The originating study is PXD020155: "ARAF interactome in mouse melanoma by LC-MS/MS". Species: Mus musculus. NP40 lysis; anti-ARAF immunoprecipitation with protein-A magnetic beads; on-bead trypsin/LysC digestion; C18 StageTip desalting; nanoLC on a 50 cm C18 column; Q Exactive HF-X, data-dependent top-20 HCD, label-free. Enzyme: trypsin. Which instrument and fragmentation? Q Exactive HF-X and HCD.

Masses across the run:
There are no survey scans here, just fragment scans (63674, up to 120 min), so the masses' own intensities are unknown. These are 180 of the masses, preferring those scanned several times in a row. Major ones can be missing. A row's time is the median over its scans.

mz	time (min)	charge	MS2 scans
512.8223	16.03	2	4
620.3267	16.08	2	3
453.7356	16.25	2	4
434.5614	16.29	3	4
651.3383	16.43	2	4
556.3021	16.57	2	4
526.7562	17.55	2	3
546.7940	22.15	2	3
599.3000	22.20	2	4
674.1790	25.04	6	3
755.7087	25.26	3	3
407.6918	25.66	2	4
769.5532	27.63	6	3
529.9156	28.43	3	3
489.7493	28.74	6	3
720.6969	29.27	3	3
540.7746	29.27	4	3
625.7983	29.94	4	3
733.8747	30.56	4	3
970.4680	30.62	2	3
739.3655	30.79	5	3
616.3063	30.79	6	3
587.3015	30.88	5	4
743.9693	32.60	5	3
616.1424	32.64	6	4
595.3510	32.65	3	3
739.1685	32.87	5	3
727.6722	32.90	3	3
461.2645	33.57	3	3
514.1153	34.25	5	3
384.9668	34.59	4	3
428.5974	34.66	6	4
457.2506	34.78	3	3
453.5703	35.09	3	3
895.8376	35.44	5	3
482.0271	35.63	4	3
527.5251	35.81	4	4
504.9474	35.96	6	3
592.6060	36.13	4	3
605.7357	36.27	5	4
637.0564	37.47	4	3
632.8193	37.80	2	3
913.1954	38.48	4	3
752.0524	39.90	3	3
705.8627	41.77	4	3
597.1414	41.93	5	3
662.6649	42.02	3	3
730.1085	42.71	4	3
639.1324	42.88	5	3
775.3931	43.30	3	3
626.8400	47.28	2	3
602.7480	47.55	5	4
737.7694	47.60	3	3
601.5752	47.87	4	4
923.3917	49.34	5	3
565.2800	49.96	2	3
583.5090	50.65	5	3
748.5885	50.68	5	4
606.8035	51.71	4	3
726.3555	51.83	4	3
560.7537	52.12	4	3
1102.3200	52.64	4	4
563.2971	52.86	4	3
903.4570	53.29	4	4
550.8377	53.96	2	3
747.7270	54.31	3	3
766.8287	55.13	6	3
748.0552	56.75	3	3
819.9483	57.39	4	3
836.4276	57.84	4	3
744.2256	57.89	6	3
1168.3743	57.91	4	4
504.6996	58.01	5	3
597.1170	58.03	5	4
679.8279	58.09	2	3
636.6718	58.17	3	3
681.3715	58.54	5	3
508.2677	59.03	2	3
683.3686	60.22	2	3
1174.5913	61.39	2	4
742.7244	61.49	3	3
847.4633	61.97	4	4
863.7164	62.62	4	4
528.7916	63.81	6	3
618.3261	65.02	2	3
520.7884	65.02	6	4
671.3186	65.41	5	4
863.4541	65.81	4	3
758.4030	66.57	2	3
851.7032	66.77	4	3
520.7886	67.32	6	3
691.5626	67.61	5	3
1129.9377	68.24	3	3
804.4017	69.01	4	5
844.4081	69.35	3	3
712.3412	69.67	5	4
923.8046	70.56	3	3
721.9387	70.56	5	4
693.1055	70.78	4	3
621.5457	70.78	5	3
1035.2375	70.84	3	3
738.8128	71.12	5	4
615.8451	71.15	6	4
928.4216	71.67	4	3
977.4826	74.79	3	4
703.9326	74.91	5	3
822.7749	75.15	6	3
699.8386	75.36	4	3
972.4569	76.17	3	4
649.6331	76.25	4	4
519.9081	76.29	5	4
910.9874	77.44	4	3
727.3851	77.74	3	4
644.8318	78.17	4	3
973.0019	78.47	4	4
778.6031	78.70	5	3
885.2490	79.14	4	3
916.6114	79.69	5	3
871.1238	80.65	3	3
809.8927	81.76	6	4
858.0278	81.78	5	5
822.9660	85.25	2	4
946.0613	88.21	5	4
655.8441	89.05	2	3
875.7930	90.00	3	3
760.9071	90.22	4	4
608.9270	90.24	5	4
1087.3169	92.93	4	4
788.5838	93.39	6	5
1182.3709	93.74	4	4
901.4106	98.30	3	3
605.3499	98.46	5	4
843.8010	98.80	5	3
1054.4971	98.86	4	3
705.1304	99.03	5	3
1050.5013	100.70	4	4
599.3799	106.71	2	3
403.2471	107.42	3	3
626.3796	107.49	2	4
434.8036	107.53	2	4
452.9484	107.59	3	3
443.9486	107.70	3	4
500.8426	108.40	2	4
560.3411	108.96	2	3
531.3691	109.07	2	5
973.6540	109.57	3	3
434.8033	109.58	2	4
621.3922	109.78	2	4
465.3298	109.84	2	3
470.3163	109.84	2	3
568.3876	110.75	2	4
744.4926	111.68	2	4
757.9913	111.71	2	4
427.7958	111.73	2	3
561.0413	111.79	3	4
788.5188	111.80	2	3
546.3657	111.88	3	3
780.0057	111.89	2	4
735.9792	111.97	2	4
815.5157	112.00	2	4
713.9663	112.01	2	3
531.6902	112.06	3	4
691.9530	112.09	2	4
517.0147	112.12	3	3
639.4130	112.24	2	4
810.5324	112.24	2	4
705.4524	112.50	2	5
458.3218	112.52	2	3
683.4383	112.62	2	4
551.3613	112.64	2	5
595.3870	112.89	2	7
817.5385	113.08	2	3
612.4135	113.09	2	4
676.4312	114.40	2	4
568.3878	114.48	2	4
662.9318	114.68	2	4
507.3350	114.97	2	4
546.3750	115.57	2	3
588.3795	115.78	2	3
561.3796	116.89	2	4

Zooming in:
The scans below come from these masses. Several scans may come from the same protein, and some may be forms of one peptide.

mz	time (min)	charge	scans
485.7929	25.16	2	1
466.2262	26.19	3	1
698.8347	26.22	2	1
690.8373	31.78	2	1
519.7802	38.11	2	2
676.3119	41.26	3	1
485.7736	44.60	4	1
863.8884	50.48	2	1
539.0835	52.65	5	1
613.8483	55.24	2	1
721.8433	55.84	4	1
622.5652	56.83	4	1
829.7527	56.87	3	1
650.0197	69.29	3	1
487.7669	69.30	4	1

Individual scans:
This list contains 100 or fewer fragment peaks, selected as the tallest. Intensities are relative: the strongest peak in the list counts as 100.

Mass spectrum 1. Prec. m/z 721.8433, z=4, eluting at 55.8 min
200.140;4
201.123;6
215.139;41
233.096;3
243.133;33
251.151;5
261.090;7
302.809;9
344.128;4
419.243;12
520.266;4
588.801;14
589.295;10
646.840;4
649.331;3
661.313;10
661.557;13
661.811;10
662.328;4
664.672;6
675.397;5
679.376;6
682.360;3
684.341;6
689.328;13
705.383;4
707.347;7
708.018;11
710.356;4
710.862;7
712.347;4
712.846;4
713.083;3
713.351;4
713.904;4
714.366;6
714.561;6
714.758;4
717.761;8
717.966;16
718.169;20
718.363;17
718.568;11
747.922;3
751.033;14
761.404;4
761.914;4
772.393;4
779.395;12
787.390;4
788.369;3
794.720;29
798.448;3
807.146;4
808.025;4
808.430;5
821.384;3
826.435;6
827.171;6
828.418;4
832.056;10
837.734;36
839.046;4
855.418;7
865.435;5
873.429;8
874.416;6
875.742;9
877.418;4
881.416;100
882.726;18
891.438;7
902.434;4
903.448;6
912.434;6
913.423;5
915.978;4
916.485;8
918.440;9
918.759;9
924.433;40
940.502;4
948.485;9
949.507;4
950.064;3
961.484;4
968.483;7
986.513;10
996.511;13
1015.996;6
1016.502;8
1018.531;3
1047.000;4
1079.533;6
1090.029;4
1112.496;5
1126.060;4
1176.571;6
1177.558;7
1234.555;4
Fragment ions: 419.243 = y3 | 662.328 = y5 | 646.840 = y10++ | 710.862 = y11++ | 779.395 = y12++ | 912.434 = y14++ | 684.341 = y16+++ | 708.018 = y17+++ | 1126.060 = y18++ | 751.033 = y18+++ | 794.720 = y19+++ | 837.734 = y20+++ | 881.416 = y21+++ | 661.313 = y21++++ | 924.433 = y22+++ | 243.133 = b2 | 1176.571 = y9-NH3 | 903.448 = y14-H2O++ | 215.139 = a2 | 233.096 = int EM-CO | 261.090 = int EM
Peptide candidates:
1. LEMEMEAARHEHQVMLMRQDLMR [confident]

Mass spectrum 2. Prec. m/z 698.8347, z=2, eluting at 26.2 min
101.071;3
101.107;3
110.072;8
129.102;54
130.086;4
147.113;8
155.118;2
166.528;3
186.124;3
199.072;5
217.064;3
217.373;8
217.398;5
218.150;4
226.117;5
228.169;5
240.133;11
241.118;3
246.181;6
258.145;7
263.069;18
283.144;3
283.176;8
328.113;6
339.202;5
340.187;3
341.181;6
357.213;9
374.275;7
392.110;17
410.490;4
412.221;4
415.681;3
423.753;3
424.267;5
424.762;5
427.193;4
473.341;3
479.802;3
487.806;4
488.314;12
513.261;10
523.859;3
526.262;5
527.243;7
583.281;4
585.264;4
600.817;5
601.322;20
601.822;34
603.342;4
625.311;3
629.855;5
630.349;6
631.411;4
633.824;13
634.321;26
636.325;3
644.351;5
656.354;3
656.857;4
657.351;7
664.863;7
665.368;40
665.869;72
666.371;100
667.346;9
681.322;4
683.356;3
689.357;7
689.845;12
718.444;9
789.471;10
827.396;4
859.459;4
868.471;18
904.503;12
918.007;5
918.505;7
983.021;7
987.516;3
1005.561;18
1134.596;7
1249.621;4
Fragment ions: 147.113 = y1 | 246.181 = y2 | 374.275 = y3 | 473.341 = y4 | 631.411 = y6 | 718.444 = y7 | 789.471 = y8 | 904.503 = y9 | 1005.561 = y10 | 1134.596 = y11 | 1249.621 = y12 | 625.311 = y12++ | 263.069 = b2 | 392.110 = b3 | 129.102 = y1-H2O | 130.086 = y1-NH3 | 228.169 = y2-H2O | 199.072 = b2-CH4SO | 328.113 = b3-CH4SO | 101.107 = imm K
Peptide candidates:
1. M(+15.99)DETDASSAVKVK [confident]

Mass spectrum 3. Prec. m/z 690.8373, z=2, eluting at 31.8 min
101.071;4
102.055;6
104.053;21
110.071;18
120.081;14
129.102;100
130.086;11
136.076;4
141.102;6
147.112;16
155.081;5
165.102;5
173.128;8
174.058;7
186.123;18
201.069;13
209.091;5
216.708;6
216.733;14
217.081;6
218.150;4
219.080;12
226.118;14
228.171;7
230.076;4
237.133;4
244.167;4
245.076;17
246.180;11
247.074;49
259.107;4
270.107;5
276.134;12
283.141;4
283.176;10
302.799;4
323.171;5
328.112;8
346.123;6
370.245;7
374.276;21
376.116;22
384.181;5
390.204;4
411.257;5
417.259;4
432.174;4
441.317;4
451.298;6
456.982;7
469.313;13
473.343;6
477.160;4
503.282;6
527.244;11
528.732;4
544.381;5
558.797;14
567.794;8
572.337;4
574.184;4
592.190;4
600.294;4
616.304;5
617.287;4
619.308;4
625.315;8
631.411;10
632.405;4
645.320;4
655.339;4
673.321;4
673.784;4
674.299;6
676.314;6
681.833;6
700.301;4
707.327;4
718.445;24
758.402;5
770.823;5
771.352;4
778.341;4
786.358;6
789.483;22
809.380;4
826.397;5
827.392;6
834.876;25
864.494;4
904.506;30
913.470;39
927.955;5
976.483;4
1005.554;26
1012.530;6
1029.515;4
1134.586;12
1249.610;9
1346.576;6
Compared with scan 2, the neutral mass is about 15.99 Da lighter. Recurring here: that scan's y6, y7, y8, y9, y10, y11, y12 and y12++. Moved by the same mass: that scan's b2 to 247.074, b3 to 376.116.
Fragment ions: 147.112 = y1 | 246.180 = y2 | 374.276 = y3 | 473.343 = y4 | 544.381 = y5 | 631.411 = y6 | 718.445 = y7 | 789.483 = y8 | 904.506 = y9 | 1005.554 = y10 | 503.282 = y10++ | 1134.586 = y11 | 567.794 = y11++ | 1249.610 = y12 | 625.315 = y12++ | 247.074 = b2 | 376.116 = b3 | 477.160 = b4 | 592.190 = b5 | 129.102 = y1-H2O | 130.086 = y1-NH3 | 228.171 = y2-H2O | 558.797 = y11-H2O++ | 616.304 = y12-H2O++ | 574.184 = b5-H2O | 219.080 = a2 | 681.833 = prec-H2O++ | 328.112 = int DET-H2O | 346.123 = int DET | 102.055 = imm E | 104.053 = imm M
Peptide candidates:
1. MDETDASSAVKVK [confident]

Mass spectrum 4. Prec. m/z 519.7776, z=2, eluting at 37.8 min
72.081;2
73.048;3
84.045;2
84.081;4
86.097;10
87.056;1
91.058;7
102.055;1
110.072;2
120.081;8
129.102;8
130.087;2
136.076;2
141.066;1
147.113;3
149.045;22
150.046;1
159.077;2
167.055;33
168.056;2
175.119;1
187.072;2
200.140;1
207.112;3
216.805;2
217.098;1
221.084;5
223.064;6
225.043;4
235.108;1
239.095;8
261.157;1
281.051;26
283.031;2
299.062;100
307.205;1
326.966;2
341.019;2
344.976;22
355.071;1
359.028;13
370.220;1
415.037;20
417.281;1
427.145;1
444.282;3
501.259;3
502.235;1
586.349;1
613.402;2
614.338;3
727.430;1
Fragment ions: 147.113 = y1 | 444.282 = y4 | 235.108 = b2 | 129.102 = y1-H2O | 130.087 = y1-NH3 | 217.098 = b2-H2O | 207.112 = a2 | 72.081 = imm V | 84.081 = imm K-NH3 | 120.081 = imm F
Peptide candidates:
1. FSSSSVPTVK [tentative]

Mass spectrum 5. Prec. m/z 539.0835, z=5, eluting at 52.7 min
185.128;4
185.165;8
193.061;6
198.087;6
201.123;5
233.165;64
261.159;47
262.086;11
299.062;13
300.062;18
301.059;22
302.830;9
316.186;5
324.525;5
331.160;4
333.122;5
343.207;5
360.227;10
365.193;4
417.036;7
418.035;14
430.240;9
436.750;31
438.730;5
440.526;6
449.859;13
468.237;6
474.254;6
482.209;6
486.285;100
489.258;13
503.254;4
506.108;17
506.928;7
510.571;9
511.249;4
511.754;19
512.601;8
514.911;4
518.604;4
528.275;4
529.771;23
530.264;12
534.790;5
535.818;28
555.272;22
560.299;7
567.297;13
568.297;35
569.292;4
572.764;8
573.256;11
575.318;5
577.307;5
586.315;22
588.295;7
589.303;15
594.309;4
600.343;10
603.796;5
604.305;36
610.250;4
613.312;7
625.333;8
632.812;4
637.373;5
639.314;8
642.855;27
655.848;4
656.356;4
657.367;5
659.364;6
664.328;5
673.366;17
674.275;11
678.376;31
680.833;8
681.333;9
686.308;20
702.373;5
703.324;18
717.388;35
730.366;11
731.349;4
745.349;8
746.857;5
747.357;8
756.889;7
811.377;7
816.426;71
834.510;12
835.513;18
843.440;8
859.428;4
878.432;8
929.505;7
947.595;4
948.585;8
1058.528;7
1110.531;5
Fragment ions: 560.299 = y5 | 659.364 = y6 | 436.750 = y8++ | 486.285 = y9++ | 324.525 = y9+++ | 535.818 = y10++ | 600.343 = y11++ | 657.367 = y12++ | 331.160 = b3 | 745.349 = b6 | 555.272 = b9++ | 603.796 = b10++ | 639.314 = b11++ | 746.857 = b13++ | 811.377 = b14++ | 680.833 = b12-H2O++ | 681.333 = b12-NH3++ | 365.193 = int IHN | 747.357 = b13++ isotope
Peptide candidates:
1. SDKWIDIHNPATNEVVGRVPQSTK [confident]

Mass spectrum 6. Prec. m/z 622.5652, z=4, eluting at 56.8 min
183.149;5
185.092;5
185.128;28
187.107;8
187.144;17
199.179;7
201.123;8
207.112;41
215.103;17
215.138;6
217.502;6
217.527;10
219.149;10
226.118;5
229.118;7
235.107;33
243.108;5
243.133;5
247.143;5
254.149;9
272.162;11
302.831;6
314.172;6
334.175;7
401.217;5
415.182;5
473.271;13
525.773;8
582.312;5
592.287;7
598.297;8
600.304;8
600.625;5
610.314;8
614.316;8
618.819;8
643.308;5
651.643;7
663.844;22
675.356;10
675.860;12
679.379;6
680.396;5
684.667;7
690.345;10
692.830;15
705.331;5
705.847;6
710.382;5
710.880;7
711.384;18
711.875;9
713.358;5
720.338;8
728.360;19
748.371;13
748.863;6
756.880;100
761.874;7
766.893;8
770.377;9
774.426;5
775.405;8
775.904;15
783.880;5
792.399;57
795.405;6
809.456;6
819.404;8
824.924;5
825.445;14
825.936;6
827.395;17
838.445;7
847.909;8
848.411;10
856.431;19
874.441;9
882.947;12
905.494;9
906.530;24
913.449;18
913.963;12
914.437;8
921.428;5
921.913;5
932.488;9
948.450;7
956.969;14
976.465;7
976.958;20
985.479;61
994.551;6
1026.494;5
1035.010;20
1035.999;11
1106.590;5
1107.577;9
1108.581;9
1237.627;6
Fragment ions: 774.426 = y7 | 525.773 = y9++ | 582.312 = y10++ | 663.844 = y11++ | 728.360 = y12++ | 756.880 = y13++ | 792.399 = y14++ | 856.431 = y15++ | 913.449 = y16++ | 956.969 = y17++ | 985.479 = y18++ | 1035.010 = y19++ | 690.345 = y19+++ | 185.128 = b2 | 272.162 = b3 | 187.107 = y2-NH3 | 748.371 = y13-NH3++ | 783.880 = y14-NH3++ | 847.909 = y15-NH3++ | 948.450 = y17-NH3++ | 976.465 = y18-H2O++ | 976.958 = y18-NH3++ | 1026.494 = y19-NH3++ | 254.149 = b3-H2O | 401.217 = b4-H2O | 201.123 = int IS | 207.112 = int SF-CO | 219.149 = int FV-CO | 235.107 = int SF | 243.108 = int NQ | 247.143 = int FV | 334.175 = int SFV | 848.411 = y15-NH3++ isotope
Peptide candidates:
1. AISFVGSNQAGEYIFERGSRNGK [confident]

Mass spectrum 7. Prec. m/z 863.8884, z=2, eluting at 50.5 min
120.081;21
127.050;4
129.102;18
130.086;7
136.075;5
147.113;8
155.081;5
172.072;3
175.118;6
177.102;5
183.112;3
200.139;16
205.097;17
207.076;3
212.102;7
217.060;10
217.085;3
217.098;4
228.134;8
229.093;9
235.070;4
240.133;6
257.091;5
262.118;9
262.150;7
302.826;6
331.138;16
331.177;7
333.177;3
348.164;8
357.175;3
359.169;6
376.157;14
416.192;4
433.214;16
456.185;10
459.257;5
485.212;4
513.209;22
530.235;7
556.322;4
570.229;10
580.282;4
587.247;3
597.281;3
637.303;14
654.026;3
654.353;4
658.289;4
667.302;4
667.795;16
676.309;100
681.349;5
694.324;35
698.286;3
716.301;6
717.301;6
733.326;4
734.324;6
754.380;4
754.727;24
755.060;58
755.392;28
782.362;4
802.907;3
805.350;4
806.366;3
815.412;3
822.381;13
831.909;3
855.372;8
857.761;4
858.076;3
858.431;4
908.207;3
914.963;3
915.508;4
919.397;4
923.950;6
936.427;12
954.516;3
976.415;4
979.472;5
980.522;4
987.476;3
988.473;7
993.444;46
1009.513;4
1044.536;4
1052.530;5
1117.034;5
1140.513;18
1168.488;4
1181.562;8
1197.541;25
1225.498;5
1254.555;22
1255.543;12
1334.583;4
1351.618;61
Fragment ions: 175.118 = y1 | 262.150 = y2 | 433.214 = y4 | 580.282 = y5 | 637.303 = y6 | 694.324 = y7 | 822.381 = y8 | 936.427 = y9 | 993.444 = y10 | 1140.513 = y11 | 1197.541 = y12 | 1254.555 = y13 | 1351.618 = y14 | 676.309 = y14++ | 733.326 = y15++ | 205.097 = b2 | 262.118 = b3 | 376.157 = b4 | 530.235 = b6 | 734.324 = b8 | 359.169 = y3-NH3 | 416.192 = y4-NH3 | 805.350 = y8-NH3 | 919.397 = y9-NH3 | 976.415 = y10-NH3 | 1334.583 = y14-NH3 | 667.302 = y14-H2O++ | 667.795 = y14-NH3++ | 456.185 = b5-NH3 | 513.209 = b6-NH3 | 570.229 = b7-NH3 | 717.301 = b8-NH3 | 177.102 = a2 | 348.164 = a4 | 855.372 = prec-NH3++ | 155.081 = int PG | 172.072 = int GN | 212.102 = int NP | 229.093 = int GGN | 120.081 = imm F
Peptide candidates:
1. FGGNPGGFGNQGGFGNSR [confident]

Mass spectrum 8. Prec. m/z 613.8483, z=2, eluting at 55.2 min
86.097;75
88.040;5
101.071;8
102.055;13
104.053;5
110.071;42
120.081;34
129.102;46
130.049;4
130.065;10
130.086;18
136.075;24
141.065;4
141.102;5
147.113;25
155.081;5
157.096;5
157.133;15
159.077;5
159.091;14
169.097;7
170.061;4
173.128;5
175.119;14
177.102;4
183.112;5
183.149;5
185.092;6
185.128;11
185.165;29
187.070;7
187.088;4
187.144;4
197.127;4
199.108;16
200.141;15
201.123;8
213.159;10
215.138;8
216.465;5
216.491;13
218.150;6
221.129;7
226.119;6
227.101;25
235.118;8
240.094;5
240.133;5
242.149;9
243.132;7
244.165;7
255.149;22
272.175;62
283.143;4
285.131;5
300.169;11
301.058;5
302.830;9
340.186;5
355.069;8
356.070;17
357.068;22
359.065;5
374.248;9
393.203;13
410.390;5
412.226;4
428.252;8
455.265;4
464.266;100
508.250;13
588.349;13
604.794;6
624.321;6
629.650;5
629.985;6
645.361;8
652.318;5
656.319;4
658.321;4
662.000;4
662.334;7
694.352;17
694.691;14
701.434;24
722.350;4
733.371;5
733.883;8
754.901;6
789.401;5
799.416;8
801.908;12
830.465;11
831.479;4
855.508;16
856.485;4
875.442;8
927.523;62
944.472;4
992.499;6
Fragment ions: 147.113 = y1 | 218.150 = y2 | 374.248 = y3 | 588.349 = y5 | 701.434 = y6 | 830.465 = y7 | 927.523 = y8 | 464.266 = y8++ | 300.169 = b2 | 129.102 = y1-H2O | 130.086 = y1-NH3 | 200.141 = y2-H2O | 201.123 = y2-NH3 | 455.265 = y8-H2O++ | 508.250 = b4-H2O | 272.175 = a2 | 340.186 = int LPE | 86.097 = imm L/I | 88.040 = imm D | 102.055 = imm E | 159.091 = imm W
Peptide candidates:
1. WLPELVDRAK [confident]

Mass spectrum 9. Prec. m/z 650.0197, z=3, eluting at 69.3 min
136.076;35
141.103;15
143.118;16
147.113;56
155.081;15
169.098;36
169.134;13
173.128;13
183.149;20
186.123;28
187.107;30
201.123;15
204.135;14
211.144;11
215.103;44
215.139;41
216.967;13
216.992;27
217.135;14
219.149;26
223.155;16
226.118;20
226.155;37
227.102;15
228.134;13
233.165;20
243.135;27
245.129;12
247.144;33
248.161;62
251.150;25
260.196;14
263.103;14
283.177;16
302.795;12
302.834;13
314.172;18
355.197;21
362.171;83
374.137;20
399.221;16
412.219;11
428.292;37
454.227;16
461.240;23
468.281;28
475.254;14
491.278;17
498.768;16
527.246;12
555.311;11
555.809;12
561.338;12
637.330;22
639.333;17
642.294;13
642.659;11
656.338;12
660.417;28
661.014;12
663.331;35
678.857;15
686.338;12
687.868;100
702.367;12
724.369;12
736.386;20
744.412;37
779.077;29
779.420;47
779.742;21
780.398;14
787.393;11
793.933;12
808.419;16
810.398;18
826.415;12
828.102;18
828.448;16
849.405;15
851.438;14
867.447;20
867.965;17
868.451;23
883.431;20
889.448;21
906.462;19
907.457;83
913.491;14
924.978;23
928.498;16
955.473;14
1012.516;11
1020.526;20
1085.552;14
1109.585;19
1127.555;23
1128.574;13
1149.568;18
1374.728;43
Fragment ions: 147.113 = y1 | 248.161 = y2 | 491.278 = y4 | 663.331 = y6 | 810.398 = y7 | 907.457 = y8 | 454.227 = y8++ | 1020.526 = y9 | 1149.568 = y10 | 639.333 = y11++ | 1374.728 = y12 | 687.868 = y12++ | 744.412 = y13++ | 793.933 = y14++ | 924.978 = y16++ | 215.103 = b2 | 362.171 = b3 | 461.240 = b4 | 928.498 = b8 | 889.448 = y8-H2O | 678.857 = y12-H2O++ | 187.107 = a2 | 355.197 = int PKE | 468.281 = int IPKE | 475.254 = int DFVI
Peptide candidates:
1. VDFVIPKELPFGDKDTK [confident]

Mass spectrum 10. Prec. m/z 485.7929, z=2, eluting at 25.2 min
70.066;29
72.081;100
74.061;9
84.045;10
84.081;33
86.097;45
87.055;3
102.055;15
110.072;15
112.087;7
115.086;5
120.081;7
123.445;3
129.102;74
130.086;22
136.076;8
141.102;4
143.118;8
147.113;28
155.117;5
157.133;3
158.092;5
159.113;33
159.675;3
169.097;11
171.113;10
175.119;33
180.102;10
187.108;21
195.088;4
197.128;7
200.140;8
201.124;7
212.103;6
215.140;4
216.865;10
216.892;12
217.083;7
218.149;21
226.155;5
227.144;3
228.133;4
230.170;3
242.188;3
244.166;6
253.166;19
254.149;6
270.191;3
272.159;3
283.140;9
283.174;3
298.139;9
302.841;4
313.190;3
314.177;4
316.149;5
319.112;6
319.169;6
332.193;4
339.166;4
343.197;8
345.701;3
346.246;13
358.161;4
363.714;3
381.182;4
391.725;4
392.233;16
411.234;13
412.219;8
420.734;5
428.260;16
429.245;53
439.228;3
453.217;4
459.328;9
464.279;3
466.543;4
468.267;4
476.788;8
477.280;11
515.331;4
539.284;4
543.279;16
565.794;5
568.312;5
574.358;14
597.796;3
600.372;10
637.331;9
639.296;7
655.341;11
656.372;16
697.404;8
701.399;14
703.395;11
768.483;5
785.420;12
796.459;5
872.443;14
Fragment ions: 175.119 = y1 | 428.260 = y4 | 701.399 = y7 | 429.245 = y8++ | 270.191 = b2 | 697.404 = b7 | 796.459 = b8 | 158.092 = y1-NH3 | 314.177 = y3-NH3 | 411.234 = y4-NH3 | 420.734 = y8-NH3++ | 253.166 = b2-NH3 | 476.788 = prec-H2O++ | 477.280 = prec-NH3++ | 254.149 = int VPG | 70.066 = imm P | 72.081 = imm V | 86.097 = imm L/I | 112.087 = imm R-NH3
Peptide candidates:
1. LRSSVPGVR [doubtful]
2. KPGQKEKR [doubtful]
The evidence is split between these peptides.
Likely interfering peptide: TPKGPSSVEDIKAK, charge 3, m/z 486.27; its peaks: 147.113 = y1 | 218.149 = y2 | 346.246 = y3 | 459.328 = y4 | 574.358 = y5 | 655.341 = b7 | 703.395 = y6

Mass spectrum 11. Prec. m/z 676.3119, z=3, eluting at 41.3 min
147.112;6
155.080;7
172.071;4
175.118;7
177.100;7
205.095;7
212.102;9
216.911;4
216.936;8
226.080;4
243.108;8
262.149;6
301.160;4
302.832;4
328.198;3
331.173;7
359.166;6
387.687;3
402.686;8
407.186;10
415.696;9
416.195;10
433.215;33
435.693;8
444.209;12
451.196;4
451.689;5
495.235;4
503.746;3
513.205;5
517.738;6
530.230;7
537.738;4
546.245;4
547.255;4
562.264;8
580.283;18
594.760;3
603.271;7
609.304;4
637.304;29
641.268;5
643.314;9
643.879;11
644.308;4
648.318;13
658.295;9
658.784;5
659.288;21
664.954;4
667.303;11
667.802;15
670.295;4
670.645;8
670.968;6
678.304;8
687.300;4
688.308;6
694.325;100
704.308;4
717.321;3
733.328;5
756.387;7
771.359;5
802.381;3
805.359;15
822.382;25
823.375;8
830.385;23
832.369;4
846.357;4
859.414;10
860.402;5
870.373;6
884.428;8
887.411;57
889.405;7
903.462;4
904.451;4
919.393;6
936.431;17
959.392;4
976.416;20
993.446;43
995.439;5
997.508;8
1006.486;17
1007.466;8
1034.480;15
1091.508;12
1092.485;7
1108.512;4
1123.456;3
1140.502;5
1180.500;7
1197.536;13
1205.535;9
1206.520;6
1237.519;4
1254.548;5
Against scan 7, the neutral mass is about 300.15 Da heavier. The peaks in common include that scan's y7, y8, y9, y10, y11, y12, y13 and y15++. Shifted by that mass: scan 7's b3 to 562.264 (b6 here), b6 to 830.385 (b9 here), b8 to 1034.480 (b11 here).
Fragment ions: 175.118 = y1 | 262.149 = y2 | 433.215 = y4 | 580.283 = y5 | 637.304 = y6 | 694.325 = y7 | 822.382 = y8 | 936.431 = y9 | 993.446 = y10 | 1140.502 = y11 | 1197.536 = y12 | 1254.548 = y13 | 733.328 = y15++ | 301.160 = b3 | 562.264 = b6 | 830.385 = b9 | 415.696 = b9++ | 887.411 = b10 | 444.209 = b10++ | 1034.480 = b11 | 517.738 = b11++ | 1091.508 = b12 | 546.245 = b12++ | 1205.535 = b13 | 603.271 = b13++ | 667.303 = b14++ | 359.166 = y3-NH3 | 416.195 = y4-NH3 | 805.359 = y8-NH3 | 402.686 = y8-H2O++ | 919.393 = y9-NH3 | 976.416 = y10-NH3 | 1180.500 = y12-NH3 | 1237.519 = y13-NH3 | 667.802 = y14-NH3++ | 658.295 = b7-H2O | 659.288 = b7-NH3 | 407.186 = b9-NH3++ | 870.373 = b10-NH3 | 435.693 = b10-NH3++ | 537.738 = b12-NH3++ | 594.760 = b13-NH3++ | 658.784 = b14-NH3++ | 687.300 = b15-NH3++ | 859.414 = a10 | 1006.486 = a11 | 670.645 = prec-NH3+++ | 155.080 = int PG | 172.071 = int GN | 177.100 = int FG-CO | 205.095 = int FG | 212.102 = int NP | 243.108 = int NQ | 530.230 = int PGGFGN
Peptide candidates:
1. SGRFGGNPGGFGNQGGFGNSR [confident]

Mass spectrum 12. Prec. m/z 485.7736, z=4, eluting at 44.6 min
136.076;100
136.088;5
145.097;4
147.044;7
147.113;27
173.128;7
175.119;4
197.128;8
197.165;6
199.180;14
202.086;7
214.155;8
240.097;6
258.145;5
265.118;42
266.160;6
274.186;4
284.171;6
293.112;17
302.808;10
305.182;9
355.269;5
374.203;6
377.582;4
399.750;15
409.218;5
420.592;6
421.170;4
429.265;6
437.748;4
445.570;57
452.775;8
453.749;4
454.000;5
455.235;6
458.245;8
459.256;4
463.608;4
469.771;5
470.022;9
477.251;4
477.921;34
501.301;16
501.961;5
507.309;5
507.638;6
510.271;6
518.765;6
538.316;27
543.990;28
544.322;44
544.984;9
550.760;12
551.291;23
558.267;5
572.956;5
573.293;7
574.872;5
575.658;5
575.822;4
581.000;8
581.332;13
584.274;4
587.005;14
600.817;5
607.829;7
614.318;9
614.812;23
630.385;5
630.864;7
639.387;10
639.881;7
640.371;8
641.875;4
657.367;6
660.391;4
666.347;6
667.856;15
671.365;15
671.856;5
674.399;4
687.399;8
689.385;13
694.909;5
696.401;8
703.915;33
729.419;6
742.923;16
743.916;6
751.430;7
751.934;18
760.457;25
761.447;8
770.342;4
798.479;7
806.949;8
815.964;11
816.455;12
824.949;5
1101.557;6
Fragment ions: 147.113 = y1 | 284.171 = y2 | 574.872 = y10++ | 639.387 = y11++ | 703.915 = y12++ | 760.457 = y13++ | 507.309 = y13+++ | 293.112 = b2 | 421.170 = b3 | 666.347 = b11++ | 266.160 = y2-H2O | 630.385 = y11-H2O++ | 694.909 = y12-H2O++ | 751.934 = y13-NH3++ | 815.964 = y14-NH3++ | 265.118 = a2 | 136.076 = imm Y
Peptide candidates:
1. YEQIEEGAVRRLVIHK [confident]

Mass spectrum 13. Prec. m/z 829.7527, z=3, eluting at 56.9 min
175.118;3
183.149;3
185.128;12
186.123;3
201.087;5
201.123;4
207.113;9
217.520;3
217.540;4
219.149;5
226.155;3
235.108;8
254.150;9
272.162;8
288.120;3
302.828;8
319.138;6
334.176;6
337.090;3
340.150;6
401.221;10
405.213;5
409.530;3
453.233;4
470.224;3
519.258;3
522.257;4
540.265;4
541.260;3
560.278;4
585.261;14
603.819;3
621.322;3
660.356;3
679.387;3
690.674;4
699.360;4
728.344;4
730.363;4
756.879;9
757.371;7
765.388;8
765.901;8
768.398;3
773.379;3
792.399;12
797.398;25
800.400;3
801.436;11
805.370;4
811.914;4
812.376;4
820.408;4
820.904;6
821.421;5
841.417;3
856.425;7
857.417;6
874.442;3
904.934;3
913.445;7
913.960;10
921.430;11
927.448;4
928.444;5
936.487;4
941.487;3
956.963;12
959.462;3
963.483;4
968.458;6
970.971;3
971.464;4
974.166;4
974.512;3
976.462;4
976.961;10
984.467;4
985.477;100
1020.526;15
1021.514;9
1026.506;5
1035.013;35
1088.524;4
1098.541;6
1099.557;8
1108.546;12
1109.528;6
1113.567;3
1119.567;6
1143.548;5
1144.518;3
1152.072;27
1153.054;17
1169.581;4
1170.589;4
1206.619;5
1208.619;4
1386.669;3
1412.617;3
Same neutral mass as scan 6, at another charge and at about the same time. Recurring here: that scan's b3, y13++, y14++, y15++, y16++, y17++, y18++ and y19++.
Fragment ions: 756.879 = y13++ | 792.399 = y14++ | 856.425 = y15++ | 913.445 = y16++ | 956.963 = y17++ | 985.477 = y18++ | 1035.013 = y19++ | 1108.546 = y20++ | 1152.072 = y21++ | 1208.619 = y22++ | 185.128 = b2 | 272.162 = b3 | 186.123 = y2-H2O | 904.934 = y16-NH3++ | 976.462 = y18-H2O++ | 976.961 = y18-NH3++ | 1026.506 = y19-NH3++ | 1099.557 = y20-H2O++ | 254.150 = b3-H2O | 401.221 = b4-H2O | 1143.548 = b12-H2O | 1144.518 = b12-NH3 | 201.123 = int IS | 207.113 = int SF-CO | 235.108 = int SF | 334.176 = int SFV
Peptide candidates:
1. AISFVGSNQAGEYIFERGSRNGK [fairly confident]

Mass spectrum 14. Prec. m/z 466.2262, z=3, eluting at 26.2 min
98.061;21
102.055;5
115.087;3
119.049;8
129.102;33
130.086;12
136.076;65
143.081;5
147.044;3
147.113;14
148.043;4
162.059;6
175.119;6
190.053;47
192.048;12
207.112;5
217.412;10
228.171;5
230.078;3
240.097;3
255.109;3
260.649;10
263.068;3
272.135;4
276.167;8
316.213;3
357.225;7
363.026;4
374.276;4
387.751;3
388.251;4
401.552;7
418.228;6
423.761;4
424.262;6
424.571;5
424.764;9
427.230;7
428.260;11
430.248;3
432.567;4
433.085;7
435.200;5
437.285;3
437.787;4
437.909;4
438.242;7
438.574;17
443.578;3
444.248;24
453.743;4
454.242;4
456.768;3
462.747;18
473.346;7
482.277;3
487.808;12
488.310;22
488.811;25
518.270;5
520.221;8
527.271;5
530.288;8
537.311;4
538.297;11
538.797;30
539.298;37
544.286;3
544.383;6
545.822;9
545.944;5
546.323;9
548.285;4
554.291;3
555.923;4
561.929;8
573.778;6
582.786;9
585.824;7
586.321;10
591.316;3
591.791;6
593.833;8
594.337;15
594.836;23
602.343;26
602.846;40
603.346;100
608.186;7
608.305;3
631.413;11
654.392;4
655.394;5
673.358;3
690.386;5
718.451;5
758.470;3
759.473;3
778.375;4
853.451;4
Same neutral mass as scan 2, at another charge and at about the same time. The peaks in common include scan 2's b2, y1, y3, y4, y6 and y7.
Fragment ions: 147.113 = y1 | 374.276 = y3 | 473.346 = y4 | 544.383 = y5 | 631.413 = y6 | 316.213 = y6++ | 718.451 = y7 | 263.068 = b2 | 608.186 = b5 | 129.102 = y1-H2O | 130.086 = y1-NH3 | 228.171 = y2-H2O | 444.248 = y9-NH3++ | 102.055 = imm E
Peptide candidates:
1. M(+15.99)DETDASSAVKVK [fairly confident]

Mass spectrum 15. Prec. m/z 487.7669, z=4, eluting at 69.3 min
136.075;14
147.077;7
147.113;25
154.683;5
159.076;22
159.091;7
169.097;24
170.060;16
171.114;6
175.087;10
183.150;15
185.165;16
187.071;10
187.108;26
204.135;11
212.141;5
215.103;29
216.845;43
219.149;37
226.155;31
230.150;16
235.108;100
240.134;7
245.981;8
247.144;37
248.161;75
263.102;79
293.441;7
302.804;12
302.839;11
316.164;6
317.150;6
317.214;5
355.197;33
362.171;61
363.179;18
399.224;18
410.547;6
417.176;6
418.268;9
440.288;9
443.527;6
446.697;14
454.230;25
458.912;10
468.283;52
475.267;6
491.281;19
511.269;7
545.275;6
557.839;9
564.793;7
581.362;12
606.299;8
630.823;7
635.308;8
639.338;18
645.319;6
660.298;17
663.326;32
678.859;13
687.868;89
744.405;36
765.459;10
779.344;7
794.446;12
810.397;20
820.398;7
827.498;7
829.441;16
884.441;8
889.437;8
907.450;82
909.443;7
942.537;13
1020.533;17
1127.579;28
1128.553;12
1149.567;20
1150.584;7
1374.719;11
The same neutral mass as scan 9, in a different charge state and at about the same time. The peaks in common include scan 9's y8, y8++, y9, y10, y11++, y12, y12++ and y13++.
Fragment ions: 147.113 = y1 | 248.161 = y2 | 491.281 = y4 | 606.299 = y5 | 663.326 = y6 | 810.397 = y7 | 907.450 = y8 | 454.230 = y8++ | 1020.533 = y9 | 1149.567 = y10 | 639.338 = y11++ | 1374.719 = y12 | 687.868 = y12++ | 458.912 = y12+++ | 744.405 = y13++ | 215.103 = b2 | 362.171 = b3 | 230.150 = y2-H2O | 645.319 = y6-H2O | 889.437 = y8-H2O | 630.823 = y11-NH3++ | 678.859 = y12-H2O++ | 187.108 = a2 | 219.149 = int FV-CO | 226.155 = int PK | 235.108 = int DF-CO | 247.144 = int FV | 263.102 = int DF | 355.197 = int PKE | 417.176 = int PFGD | 468.283 = int IPKE | 660.298 = int PFGDKD
Peptide candidates:
1. VDFVIPKELPFGDKDTK [confident]

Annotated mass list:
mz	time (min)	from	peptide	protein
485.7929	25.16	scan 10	LRSSVPGVR (only a guess)	-
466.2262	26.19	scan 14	M(+15.99)DETDASSAVKVK	Tardbp
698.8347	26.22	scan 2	M(+15.99)DETDASSAVKVK	Tardbp
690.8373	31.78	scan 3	MDETDASSAVKVK	Tardbp
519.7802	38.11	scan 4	FSSSSVPTVK (uncertain)	Aldh6a1, if the peptide is right
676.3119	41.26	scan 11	SGRFGGNPGGFGNQGGFGNSR	Tardbp
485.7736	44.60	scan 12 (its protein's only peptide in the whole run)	YEQIEEGAVRRLVIHK	Obsl1 (rests on one peptide)
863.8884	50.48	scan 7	FGGNPGGFGNQGGFGNSR	Tardbp
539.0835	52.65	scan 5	SDKWIDIHNPATNEVVGRVPQSTK	Aldh6a1
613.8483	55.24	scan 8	WLPELVDRAK	Aldh6a1
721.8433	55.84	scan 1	LEMEMEAARHEHQVMLMRQDLMR	Nono
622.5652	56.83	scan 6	AISFVGSNQAGEYIFERGSRNGK	Aldh6a1
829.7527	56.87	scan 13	AISFVGSNQAGEYIFERGSRNGK	Aldh6a1
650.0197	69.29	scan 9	VDFVIPKELPFGDKDTK	Csde1
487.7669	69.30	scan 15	VDFVIPKELPFGDKDTK	Csde1

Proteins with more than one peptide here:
- Scans 2, 3, 7, 11 and 14: 3 peptides of TAR DNA-binding protein 43 (Tardbp, Q921F2). These scans cover residues 85-97 and 273-293 of its 414 residues.
- Scans 5, 6, 8 and 13: 3 peptides of Methylmalonate-semialdehyde/malonate-semialdehyde dehydrogenase [acylating], mitochondrial (Aldh6a1, Q9EQ20). These scans cover residues 53-76, 256-278 and 332-341 of its 535 residues. Scan 4 may belong here too.